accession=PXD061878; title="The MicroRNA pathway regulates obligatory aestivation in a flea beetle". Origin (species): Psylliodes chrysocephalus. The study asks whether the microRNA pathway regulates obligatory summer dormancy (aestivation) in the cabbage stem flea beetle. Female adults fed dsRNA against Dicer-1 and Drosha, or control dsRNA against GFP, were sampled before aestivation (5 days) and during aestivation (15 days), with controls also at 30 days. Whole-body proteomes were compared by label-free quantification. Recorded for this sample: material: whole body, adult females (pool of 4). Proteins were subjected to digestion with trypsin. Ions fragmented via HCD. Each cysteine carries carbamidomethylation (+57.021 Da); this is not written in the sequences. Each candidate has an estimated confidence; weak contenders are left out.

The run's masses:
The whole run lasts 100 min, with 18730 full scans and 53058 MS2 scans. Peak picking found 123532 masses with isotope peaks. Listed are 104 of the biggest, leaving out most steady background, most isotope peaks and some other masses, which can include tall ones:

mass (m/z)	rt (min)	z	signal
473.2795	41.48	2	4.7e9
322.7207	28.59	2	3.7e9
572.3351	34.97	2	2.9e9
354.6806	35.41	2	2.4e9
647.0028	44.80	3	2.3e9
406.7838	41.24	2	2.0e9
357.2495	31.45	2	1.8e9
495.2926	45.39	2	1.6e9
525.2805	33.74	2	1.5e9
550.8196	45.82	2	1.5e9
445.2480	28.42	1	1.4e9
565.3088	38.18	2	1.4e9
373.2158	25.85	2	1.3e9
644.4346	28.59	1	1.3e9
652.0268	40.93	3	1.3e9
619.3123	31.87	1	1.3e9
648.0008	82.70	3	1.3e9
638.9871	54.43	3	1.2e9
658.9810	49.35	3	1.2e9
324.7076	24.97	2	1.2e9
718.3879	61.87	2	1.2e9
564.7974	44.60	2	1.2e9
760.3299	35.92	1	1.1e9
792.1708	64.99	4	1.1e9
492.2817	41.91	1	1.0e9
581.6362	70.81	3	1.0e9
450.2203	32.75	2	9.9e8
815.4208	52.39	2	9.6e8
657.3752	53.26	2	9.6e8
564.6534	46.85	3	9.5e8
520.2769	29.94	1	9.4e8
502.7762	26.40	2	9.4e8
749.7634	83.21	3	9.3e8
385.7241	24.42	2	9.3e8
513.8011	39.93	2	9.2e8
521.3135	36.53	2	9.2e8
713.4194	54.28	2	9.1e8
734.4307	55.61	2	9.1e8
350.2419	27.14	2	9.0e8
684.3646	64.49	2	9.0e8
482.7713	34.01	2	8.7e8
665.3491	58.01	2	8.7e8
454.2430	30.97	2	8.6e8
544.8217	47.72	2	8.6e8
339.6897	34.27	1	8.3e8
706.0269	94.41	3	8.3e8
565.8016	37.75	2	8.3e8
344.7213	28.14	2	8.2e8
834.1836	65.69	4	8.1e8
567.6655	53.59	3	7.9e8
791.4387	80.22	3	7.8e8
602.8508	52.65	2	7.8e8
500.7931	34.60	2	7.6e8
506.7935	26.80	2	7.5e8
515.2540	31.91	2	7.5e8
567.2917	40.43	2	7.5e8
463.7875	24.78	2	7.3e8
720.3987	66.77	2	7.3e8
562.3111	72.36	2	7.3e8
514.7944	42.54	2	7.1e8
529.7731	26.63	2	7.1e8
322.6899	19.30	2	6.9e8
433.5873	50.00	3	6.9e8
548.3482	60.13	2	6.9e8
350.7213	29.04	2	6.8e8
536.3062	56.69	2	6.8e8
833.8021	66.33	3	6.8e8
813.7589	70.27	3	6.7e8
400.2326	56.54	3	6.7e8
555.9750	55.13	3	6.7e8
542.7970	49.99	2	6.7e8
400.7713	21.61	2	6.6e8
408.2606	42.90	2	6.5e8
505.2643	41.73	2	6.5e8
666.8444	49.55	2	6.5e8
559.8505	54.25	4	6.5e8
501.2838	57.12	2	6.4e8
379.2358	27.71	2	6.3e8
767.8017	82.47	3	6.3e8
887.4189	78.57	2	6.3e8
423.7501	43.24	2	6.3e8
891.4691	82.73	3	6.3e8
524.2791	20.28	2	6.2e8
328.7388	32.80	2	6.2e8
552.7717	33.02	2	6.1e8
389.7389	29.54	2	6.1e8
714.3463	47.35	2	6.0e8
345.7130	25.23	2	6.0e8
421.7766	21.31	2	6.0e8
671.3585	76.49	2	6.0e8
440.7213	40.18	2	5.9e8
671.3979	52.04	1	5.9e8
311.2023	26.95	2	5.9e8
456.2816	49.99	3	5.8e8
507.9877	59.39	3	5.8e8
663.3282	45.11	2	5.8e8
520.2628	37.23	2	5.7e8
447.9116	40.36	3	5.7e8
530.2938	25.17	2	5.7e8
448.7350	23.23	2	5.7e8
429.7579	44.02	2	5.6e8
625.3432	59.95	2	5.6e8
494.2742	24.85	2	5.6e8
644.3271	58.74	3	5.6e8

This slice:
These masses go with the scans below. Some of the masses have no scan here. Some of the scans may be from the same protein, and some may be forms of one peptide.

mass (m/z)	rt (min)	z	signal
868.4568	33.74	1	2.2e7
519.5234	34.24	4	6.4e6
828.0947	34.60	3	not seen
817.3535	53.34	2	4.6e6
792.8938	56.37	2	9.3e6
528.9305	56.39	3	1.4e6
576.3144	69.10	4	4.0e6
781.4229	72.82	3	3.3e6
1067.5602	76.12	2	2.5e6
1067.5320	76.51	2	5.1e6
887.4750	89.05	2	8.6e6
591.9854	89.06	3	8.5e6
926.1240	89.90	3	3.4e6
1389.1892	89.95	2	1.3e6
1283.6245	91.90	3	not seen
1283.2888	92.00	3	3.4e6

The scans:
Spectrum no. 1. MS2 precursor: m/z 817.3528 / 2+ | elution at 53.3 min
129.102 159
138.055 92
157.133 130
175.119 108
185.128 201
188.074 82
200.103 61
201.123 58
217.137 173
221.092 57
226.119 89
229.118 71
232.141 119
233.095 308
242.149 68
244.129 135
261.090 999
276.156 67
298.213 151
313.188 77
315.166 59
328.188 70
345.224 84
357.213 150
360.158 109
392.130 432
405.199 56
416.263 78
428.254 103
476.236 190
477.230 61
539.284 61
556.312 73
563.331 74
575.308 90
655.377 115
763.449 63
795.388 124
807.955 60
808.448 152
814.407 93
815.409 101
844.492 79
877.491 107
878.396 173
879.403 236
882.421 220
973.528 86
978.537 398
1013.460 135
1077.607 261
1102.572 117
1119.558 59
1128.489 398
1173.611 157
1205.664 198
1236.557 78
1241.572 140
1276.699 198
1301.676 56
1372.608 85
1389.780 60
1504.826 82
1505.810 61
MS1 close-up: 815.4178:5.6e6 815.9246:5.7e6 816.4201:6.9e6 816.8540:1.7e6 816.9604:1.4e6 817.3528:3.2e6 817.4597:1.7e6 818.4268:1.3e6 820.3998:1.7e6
Proposed peptides:
- MEMIDMSGYVAEEK isolated at M+1 (0.99)
Peak labels:
- y_1-H2O, 129.102
- a_2, 233.095
- b_2, 261.090
- y_2, 276.156
- internal MID, 360.158
- b_3, 392.130
- y_3, 405.199
- y_4, 476.236
- y_5, 575.308
- y_7, 795.388
- y_8, 882.421
- y_9, 1013.460
- y_10, 1128.489
- y_11, 1241.572
- y_12, 1372.608

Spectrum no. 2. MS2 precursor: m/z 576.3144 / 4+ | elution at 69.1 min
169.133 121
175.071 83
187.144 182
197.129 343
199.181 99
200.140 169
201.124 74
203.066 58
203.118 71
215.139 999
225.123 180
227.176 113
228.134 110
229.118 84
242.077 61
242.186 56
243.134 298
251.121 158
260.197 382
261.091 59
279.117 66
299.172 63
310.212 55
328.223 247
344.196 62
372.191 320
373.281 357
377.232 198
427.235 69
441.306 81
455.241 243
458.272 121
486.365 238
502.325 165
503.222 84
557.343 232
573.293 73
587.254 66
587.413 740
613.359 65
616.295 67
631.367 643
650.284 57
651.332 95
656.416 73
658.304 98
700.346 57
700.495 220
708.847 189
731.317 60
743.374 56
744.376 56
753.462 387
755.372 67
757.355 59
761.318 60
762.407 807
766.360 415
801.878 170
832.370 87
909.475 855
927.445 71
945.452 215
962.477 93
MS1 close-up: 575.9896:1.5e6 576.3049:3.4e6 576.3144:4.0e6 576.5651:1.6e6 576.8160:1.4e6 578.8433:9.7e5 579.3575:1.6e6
Proposed peptides:
- DSGLKDDTIKVEDDALTILIK (0.99)
Peak labels:
- a_2, 175.071
- y_3^2, 187.144
- b_2, 203.066
- b_3-H2O, 242.077
- y_2-H2O, 242.186
- y_2, 260.197
- internal LTI-H2O, 310.212
- internal LTI, 328.223
- y_3, 373.281
- internal LTIL, 441.306
- y_4, 486.365
- y_5, 587.413
- b_6, 616.295
- b_12^2, 651.332
- y_6, 700.495
- b_13^2, 708.847
- b_7, 731.317
- b_14-H2O^2, 757.355
- b_14^2, 766.360
- b_15^2, 801.878
- b_8, 832.370
- b_9-H2O, 927.445
- b_9, 945.452
Likely co-fragmented peptide: ELFMEELLK, 2+, precursor 576.30. Ions: b_2 243.134, y_4 502.325, y_5 631.367, b_5 650.284, y_6 762.407, y_7 909.475

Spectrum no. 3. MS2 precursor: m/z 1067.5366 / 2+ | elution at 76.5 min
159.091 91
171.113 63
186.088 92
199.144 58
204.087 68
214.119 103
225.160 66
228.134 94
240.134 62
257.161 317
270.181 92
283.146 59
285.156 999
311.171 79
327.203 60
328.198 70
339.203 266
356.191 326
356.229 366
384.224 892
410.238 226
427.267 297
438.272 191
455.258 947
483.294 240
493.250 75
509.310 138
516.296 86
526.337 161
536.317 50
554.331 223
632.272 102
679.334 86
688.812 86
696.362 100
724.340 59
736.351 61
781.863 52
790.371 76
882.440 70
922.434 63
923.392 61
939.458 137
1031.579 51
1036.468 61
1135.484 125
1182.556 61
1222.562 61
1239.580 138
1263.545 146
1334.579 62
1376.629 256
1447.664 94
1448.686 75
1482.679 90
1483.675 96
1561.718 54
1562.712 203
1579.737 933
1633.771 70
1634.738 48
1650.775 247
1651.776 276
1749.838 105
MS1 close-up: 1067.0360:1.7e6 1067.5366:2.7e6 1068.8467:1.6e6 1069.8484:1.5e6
Proposed peptides: no reliable match

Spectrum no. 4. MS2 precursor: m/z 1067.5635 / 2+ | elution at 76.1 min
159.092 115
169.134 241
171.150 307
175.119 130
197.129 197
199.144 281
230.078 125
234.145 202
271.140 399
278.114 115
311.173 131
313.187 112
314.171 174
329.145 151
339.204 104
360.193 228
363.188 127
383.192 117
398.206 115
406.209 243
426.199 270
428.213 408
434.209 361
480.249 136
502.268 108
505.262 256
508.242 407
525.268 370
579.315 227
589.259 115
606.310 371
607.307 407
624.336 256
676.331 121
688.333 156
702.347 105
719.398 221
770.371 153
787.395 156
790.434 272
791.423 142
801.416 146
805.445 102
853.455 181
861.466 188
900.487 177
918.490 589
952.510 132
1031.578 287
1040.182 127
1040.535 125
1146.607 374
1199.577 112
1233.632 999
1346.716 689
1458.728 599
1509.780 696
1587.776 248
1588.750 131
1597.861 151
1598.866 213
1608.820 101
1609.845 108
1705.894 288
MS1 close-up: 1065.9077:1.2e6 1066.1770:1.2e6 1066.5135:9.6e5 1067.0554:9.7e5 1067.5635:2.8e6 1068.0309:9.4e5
Proposed peptides:
- VVDNPVYLSDLGAALTAAESK isolated at M+1 (0.99)
Peak labels:
- internal PV-CO, 169.134
- a_2, 171.150
- internal PV, 197.129
- b_2, 199.144
- internal DN, 230.078
- y_2, 234.145
- internal NPV, 311.173
- internal LGAA, 313.187
- b_3, 314.171
- internal VDN, 329.145
- internal PVY, 360.193
- y_3, 363.188
- internal VDNP, 426.199
- b_4, 428.213
- y_5, 505.262
- b_5-NH3, 508.242
- b_5, 525.268
- y_6, 606.310
- b_6-NH3, 607.307
- b_6, 624.336
- y_7, 719.398
- b_7-NH3, 770.371
- b_7, 787.395
- y_8, 790.434
- y_17^2, 853.455
- y_9, 861.466
- b_8, 900.487
- y_10, 918.490
- y_11, 1031.578
- y_12, 1146.607
- y_13, 1233.632
- y_14, 1346.716
- y_15, 1509.780
- y_17, 1705.894

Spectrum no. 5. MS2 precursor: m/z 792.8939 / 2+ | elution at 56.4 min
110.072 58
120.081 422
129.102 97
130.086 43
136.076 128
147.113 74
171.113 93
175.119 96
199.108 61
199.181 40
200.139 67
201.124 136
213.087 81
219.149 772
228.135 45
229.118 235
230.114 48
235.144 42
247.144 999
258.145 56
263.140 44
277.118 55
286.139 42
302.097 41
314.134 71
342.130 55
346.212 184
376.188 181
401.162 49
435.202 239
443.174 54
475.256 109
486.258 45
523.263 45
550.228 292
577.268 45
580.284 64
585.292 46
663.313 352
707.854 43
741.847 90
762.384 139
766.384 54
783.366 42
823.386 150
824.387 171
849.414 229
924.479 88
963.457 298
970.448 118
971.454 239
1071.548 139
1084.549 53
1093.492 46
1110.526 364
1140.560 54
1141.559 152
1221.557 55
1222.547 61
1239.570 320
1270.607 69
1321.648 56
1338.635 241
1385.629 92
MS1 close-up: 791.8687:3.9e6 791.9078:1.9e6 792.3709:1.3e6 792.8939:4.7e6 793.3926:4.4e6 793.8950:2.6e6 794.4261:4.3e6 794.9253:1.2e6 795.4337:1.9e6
Proposed peptides:
- VFVEFNSVLDCQK (0.99)
Peak labels:
- imm. F, 120.081
- y_1-H2O, 129.102
- y_1-NH3, 130.086
- y_1, 147.113
- internal VE-CO, 201.124
- a_2, 219.149
- internal VE, 229.118
- b_2, 247.144
- y_2-NH3, 258.145
- internal EF, 277.118
- b_3, 346.212
- internal FVE, 376.188
- y_3, 435.202
- b_4, 475.256
- y_4, 550.228
- y_5, 663.313
- y_6, 762.384
- y_7, 849.414
- y_8, 963.457
- y_9-NH3, 1093.492
- y_9, 1110.526
- y_10-H2O, 1221.557
- y_10-NH3, 1222.547
- y_10, 1239.570
- y_11, 1338.635

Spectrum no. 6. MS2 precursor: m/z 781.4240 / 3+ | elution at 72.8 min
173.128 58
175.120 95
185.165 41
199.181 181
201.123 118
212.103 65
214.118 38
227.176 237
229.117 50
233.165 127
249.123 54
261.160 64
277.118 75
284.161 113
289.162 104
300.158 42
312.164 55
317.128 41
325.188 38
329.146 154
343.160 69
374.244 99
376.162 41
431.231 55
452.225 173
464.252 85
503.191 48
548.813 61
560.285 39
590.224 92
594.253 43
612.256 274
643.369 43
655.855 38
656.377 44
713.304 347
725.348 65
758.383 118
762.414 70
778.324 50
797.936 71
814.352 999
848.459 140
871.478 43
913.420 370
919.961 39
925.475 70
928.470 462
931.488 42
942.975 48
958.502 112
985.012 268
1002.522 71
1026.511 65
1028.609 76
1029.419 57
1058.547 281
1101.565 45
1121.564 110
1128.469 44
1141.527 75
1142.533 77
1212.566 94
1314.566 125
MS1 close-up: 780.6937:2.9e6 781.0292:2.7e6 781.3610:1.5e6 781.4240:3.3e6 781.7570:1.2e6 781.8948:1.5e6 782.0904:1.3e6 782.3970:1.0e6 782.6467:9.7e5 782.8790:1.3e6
Proposed peptides:
- ILFICTANVVDTIPEPLRDR (0.99)
Peak labels:
- y_1, 175.120
- a_2, 199.181
- b_2, 227.176
- b_3, 374.244
- y_9^2, 548.813
- y_11^2, 655.855
- y_5, 656.377
- y_13^2, 762.414
- y_14^2, 797.936
- y_15^2, 848.459
- y_16-NH3^2, 919.961
- y_16^2, 928.470
- y_17^2, 985.012
- y_18^2, 1058.547

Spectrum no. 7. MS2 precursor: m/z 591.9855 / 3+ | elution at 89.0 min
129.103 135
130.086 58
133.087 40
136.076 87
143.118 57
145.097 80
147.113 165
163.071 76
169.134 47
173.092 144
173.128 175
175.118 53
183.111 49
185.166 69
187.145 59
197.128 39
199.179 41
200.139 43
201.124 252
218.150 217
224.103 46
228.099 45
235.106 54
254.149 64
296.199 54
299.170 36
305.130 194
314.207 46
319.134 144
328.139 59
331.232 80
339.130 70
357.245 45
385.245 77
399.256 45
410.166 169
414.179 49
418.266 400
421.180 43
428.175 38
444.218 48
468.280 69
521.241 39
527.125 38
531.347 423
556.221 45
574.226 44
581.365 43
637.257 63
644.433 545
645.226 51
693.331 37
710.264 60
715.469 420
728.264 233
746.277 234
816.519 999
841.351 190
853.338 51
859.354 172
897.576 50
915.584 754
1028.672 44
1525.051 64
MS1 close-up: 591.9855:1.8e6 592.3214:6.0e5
Proposed peptides:
- DGPSAGCTIVTALLSLAK (0.99)
Peak labels:
- y_1-H2O, 129.103
- y_1-NH3, 130.086
- internal TA-CO, 145.097
- y_1, 147.113
- internal TA, 173.092
- y_2-H2O, 200.139
- y_2-NH3, 201.124
- y_2, 218.150
- y_3-NH3, 314.207
- y_3, 331.232
- b_4-H2O, 339.130
- internal IVTA, 385.245
- internal TALL, 399.256
- b_5-H2O, 410.166
- y_4, 418.266
- b_5, 428.175
- y_5, 531.347
- internal PSAGCT, 574.226
- y_6, 644.433
- b_7, 645.226
- y_7, 715.469
- b_8-H2O, 728.264
- b_8, 746.277
- y_8, 816.519
- b_9-H2O, 841.351
- b_9, 859.354
- y_9-H2O, 897.576
- y_9, 915.584
- y_10, 1028.672

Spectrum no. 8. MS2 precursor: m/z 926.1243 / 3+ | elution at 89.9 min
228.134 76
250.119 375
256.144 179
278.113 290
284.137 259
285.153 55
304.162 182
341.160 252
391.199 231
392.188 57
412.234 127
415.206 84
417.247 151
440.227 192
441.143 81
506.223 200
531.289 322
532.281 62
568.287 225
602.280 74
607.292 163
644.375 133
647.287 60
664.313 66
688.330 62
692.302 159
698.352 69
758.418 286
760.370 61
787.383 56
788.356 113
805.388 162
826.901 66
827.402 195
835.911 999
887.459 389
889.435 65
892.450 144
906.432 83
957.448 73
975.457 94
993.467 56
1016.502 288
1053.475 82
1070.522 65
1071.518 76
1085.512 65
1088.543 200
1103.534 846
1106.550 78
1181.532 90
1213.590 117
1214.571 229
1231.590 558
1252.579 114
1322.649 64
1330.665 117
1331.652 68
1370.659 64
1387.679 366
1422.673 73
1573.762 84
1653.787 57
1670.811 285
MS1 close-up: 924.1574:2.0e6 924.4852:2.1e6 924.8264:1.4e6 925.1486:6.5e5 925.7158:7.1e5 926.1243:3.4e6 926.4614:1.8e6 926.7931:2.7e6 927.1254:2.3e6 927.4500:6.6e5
Proposed peptides:
- NYLDWLTSLPWGVQSEENLNLER (0.99)
Peak labels:
- internal VQ, 228.134
- a_2, 250.119
- internal PW-CO, 256.144
- b_2, 278.113
- internal PW, 284.137
- internal GVQ, 285.153
- y_2, 304.162
- internal PWG, 341.160
- b_3, 391.199
- y_3, 417.247
- internal PWGV, 440.227
- b_4, 506.223
- y_4, 531.289
- internal PWGVQ, 568.287
- y_10-H2O^2, 607.292
- y_5, 644.375
- a_5, 664.313
- b_5, 692.302
- y_6, 758.418
- y_13^2, 787.383
- b_6-NH3, 788.356
- b_6, 805.388
- y_14-H2O^2, 826.901
- y_14-NH3^2, 827.402
- y_14^2, 835.911
- y_7, 887.459
- y_15^2, 892.450
- b_7, 906.432
- b_8-H2O, 975.457
- b_8, 993.467
- y_8, 1016.502
- y_9-H2O, 1085.512
- b_9-H2O, 1088.543
- y_9, 1103.534
- b_9, 1106.550
- y_10-H2O, 1213.590
- y_10-NH3, 1214.571
- y_10, 1231.590
- y_22-H2O^2, 1322.649
- y_11, 1330.665
- y_22^2, 1331.652
- y_12-NH3, 1370.659
- y_12, 1387.679
- y_13, 1573.762
- y_14-NH3, 1653.787
- y_14, 1670.811

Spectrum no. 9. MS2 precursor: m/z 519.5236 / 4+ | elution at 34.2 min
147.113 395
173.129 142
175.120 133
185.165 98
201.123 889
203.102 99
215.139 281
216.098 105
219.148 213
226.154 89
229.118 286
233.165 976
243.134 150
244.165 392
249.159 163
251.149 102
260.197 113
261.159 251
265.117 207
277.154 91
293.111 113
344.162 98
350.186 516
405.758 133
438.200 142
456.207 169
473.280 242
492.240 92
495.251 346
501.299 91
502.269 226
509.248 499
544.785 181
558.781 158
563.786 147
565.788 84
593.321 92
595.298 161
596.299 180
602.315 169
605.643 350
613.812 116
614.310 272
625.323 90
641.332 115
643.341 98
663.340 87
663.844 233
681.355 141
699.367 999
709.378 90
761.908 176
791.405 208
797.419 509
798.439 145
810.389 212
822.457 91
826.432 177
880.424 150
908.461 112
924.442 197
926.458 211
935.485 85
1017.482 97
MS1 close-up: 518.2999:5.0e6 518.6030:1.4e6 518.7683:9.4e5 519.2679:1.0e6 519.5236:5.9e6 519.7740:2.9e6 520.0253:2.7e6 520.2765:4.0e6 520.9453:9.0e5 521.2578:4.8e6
Proposed peptides:
- FLYESHLHLHVPEGATPK (0.99)
Peak labels:
- y_1, 147.113
- y_2-H2O, 226.154
- a_2, 233.165
- y_2, 244.165
- b_2, 261.159
- y_7^2, 350.186
- internal PEGAT, 456.207
- y_11^2, 593.321
- y_6, 602.315
- y_16^3, 605.643
- y_17^3, 643.341
- y_7-H2O, 681.355
- y_7, 699.367
- y_14^2, 761.908
- y_8, 798.439
- y_15^2, 826.432
- y_9, 935.485

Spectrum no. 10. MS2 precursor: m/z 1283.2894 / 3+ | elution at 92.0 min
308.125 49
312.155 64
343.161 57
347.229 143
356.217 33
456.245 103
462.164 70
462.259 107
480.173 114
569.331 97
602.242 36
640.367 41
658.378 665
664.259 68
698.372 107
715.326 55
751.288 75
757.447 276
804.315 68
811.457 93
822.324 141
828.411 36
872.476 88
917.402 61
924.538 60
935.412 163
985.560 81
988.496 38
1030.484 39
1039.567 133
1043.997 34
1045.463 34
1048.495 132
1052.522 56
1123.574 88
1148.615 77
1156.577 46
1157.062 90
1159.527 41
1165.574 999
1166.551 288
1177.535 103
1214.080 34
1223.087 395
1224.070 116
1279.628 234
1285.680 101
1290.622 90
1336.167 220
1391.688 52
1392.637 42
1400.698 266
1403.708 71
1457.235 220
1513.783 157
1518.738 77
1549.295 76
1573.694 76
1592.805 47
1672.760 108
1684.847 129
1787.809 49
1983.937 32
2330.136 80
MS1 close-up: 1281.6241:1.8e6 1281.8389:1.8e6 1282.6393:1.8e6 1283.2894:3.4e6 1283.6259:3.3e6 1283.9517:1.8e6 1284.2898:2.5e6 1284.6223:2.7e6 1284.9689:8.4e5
Proposed peptides:
- GYSGDPSSALLELLDPEQNSNFLDHYLDVPVDLSK (0.99)
Peak labels:
- b_3, 308.125
- internal DVP, 312.155
- internal PSSA, 343.161
- y_3, 347.229
- internal LLE, 356.217
- internal PSSAL, 456.245
- b_5-H2O, 462.164
- y_4, 462.259
- b_5, 480.173
- internal PSSALL, 569.331
- y_6-H2O, 640.367
- y_6, 658.378
- b_7, 664.259
- b_8, 751.288
- y_7, 757.447
- b_9-H2O, 804.315
- b_9, 822.324
- y_8, 872.476
- b_10-H2O, 917.402
- b_10, 935.412
- y_9, 985.560
- y_17^2, 988.496
- b_11-H2O, 1030.484
- y_18-NH3^2, 1043.997
- b_11, 1048.495
- y_18^2, 1052.522
- y_10, 1148.615
- y_20-H2O^2, 1156.577
- y_20-NH3^2, 1157.062
- b_12-H2O, 1159.527
- y_20^2, 1165.574
- b_12, 1177.535
- y_21-H2O^2, 1214.080
- y_21^2, 1223.087
- y_22^2, 1279.628
- y_11, 1285.680
- b_13, 1290.622
- y_23^2, 1336.167
- y_24-H2O^2, 1391.688
- y_12, 1400.698
- b_14, 1403.708
- y_25^2, 1457.235
- y_13, 1513.783
- b_15, 1518.738
- y_27^2, 1549.295
- y_28^2, 1592.805
- y_30^2, 1684.847
- y_20, 2330.136

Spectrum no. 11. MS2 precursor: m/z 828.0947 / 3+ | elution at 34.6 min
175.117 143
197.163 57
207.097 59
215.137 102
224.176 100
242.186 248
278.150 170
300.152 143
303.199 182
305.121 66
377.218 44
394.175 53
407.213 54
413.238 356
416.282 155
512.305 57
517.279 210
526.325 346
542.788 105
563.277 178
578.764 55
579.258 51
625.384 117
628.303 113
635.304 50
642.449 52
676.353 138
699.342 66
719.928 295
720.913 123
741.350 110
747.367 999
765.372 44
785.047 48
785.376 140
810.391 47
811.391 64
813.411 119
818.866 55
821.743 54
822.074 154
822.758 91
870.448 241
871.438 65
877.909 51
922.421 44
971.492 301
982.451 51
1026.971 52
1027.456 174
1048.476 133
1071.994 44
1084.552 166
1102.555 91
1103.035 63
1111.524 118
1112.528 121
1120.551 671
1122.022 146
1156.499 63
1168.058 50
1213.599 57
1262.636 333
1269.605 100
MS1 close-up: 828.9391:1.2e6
Proposed peptides:
- KLPGDKENEGSLELTGHLGEVMK isolated at M+1 (0.90)
Peak labels:
- internal LT, 215.137
- b_2-H2O, 224.176
- b_2, 242.186
- y_2, 278.150
- internal LGE, 300.152
- y_3, 377.218
- y_7^2, 407.213
- y_10^2, 542.788
- y_5, 563.277
- y_6, 676.353
- b_13^2, 699.342
- b_14-NH3^2, 747.367
- y_7, 813.411
- prec-H2O^3, 821.743
- prec-NH3^3, 822.074
- y_8, 870.448
- y_9, 971.492
- y_20^2, 1071.994
- y_10, 1084.552
- b_21^2, 1102.555
- y_21-H2O^2, 1111.524
- y_21^2, 1120.551
- b_22^2, 1168.058
- y_11, 1213.599

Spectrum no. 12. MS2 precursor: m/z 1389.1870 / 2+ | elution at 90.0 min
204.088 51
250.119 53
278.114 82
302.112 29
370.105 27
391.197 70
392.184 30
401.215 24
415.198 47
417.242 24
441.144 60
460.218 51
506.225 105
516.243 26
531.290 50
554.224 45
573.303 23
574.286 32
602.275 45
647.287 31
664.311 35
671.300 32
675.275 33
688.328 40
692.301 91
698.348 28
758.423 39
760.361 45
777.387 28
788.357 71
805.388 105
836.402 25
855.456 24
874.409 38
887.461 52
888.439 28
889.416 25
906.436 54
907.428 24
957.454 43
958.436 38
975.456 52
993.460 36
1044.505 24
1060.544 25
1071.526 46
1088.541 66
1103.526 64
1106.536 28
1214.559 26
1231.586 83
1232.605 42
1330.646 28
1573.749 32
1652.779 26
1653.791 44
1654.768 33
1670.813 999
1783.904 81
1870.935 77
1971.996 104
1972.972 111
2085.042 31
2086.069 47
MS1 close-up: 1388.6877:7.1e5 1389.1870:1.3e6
Proposed peptides:
- NYLDWLTSLPWGVQSEENLNLER isolated at M+1 (0.99)
Peak labels:
- a_2, 250.119
- b_2, 278.114
- internal DW, 302.112
- b_3, 391.197
- internal YLD, 392.184
- internal WLT, 401.215
- internal LDW, 415.198
- y_3, 417.242
- b_4, 506.225
- internal DWLT, 516.243
- y_4, 531.290
- a_5, 664.311
- b_5-NH3, 675.275
- b_5, 692.301
- y_6, 758.423
- b_6-NH3, 788.357
- b_6, 805.388
- y_7, 887.461
- b_7-H2O, 888.439
- b_7-NH3, 889.416
- b_7, 906.436
- b_8-H2O, 975.456
- b_8, 993.460
- b_9-H2O, 1088.541
- y_9, 1103.526
- b_9, 1106.536
- y_10-NH3, 1214.559
- y_10, 1231.586
- y_11, 1330.646
- y_13, 1573.749
- y_14-H2O, 1652.779
- y_14-NH3, 1653.791
- y_14, 1670.813
- y_15, 1783.904
- y_16, 1870.935
- y_17, 1971.996
- y_18, 2085.042

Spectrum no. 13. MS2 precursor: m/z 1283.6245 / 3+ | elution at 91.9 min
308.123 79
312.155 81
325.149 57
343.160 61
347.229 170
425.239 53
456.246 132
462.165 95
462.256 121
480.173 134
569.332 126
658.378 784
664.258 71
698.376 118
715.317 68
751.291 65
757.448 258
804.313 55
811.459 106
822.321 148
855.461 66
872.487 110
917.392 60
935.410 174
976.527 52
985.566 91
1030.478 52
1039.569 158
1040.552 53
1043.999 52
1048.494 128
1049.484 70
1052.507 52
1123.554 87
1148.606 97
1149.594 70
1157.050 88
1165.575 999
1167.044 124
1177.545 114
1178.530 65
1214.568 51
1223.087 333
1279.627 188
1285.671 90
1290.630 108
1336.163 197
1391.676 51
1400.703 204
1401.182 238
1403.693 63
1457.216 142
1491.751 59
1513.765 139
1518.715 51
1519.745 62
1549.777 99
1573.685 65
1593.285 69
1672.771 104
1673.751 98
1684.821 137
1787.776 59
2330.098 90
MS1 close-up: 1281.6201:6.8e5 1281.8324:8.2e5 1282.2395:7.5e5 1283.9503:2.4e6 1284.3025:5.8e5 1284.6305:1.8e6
Proposed peptides:
- GYSGDPSSALLELLDPEQNSNFLDHYLDVPVDLSK isolated at M+1 (0.99)
Peak labels:
- b_3, 308.123
- internal DVP, 312.155
- internal PSSA, 343.160
- y_3, 347.229
- internal LDVP, 425.239
- internal PSSAL, 456.246
- b_5-H2O, 462.165
- y_4, 462.256
- b_5, 480.173
- internal PSSALL, 569.332
- y_6, 658.378
- b_7, 664.258
- b_8, 751.291
- y_7, 757.448
- b_9-H2O, 804.313
- b_9, 822.321
- y_8-NH3, 855.461
- y_8, 872.487
- b_10-H2O, 917.392
- b_10, 935.410
- y_9, 985.566
- b_11-H2O, 1030.478
- y_18-NH3^2, 1043.999
- b_11, 1048.494
- y_18^2, 1052.507
- y_10, 1148.606
- y_20-NH3^2, 1157.050
- y_20^2, 1165.575
- b_12, 1177.545
- y_21-NH3^2, 1214.568
- y_21^2, 1223.087
- y_22^2, 1279.627
- y_11, 1285.671
- b_13, 1290.630
- y_23^2, 1336.163
- y_24-H2O^2, 1391.676
- y_12, 1400.703
- b_14, 1403.693
- y_25^2, 1457.216
- y_13, 1513.765
- b_15, 1518.715
- y_30^2, 1684.821
- y_20, 2330.098

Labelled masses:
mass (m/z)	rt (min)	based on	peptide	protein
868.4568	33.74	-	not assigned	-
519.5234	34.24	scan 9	FLYESHLHLHVPEGATPK	Lon protease homolog (A0A9P0G7C0)
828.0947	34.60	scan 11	KLPGDKENEGSLELTGHLGEVMK isolated at M+1	Lon protease homolog (A0A9P0G7C0)
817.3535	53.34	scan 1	MEMIDMSGYVAEEK isolated at M+1	Lon protease homolog (A0A9P0G7C0)
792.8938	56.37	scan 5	VFVEFNSVLDCQK	Splicing factor U2AF subunit (A0A9P0CNJ0)
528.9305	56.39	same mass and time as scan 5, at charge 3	VFVEFNSVLDCQK	Splicing factor U2AF subunit (A0A9P0CNJ0)
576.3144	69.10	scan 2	DSGLKDDTIKVEDDALTILIK	Lon protease homolog (A0A9P0G7C0)
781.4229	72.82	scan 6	ILFICTANVVDTIPEPLRDR	Lon protease homolog (A0A9P0G7C0)
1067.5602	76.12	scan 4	VVDNPVYLSDLGAALTAAESK isolated at M+1	Lon protease homolog (A0A9P0G7C0)
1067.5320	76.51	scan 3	not assigned	-
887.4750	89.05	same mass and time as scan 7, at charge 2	DGPSAGCTIVTALLSLAK	Lon protease homolog (A0A9P0G7C0)
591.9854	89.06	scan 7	DGPSAGCTIVTALLSLAK	Lon protease homolog (A0A9P0G7C0)
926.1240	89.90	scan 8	NYLDWLTSLPWGVQSEENLNLER	Lon protease homolog (A0A9P0G7C0)
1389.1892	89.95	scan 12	NYLDWLTSLPWGVQSEENLNLER isolated at M+1	Lon protease homolog (A0A9P0G7C0)
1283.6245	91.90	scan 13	GYSGDPSSALLELLDPEQNSNFLDHYLDVPVDLSK isolated at M+1	Lon protease homolog (A0A9P0G7C0)
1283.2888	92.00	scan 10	GYSGDPSSALLELLDPEQNSNFLDHYLDVPVDLSK	Lon protease homolog (A0A9P0G7C0)

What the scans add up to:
- Scans 1, 2, 4, 6, 7, 8, 9, 10, 11, 12 and 13: 9 peptides of Lon protease homolog (PSYICH_LOCUS650, A0A9P0G7C0). These scans cover residues 53-73, 189-211, 327-395, 410-430, 515-537 and 560-595 of its 683 residues.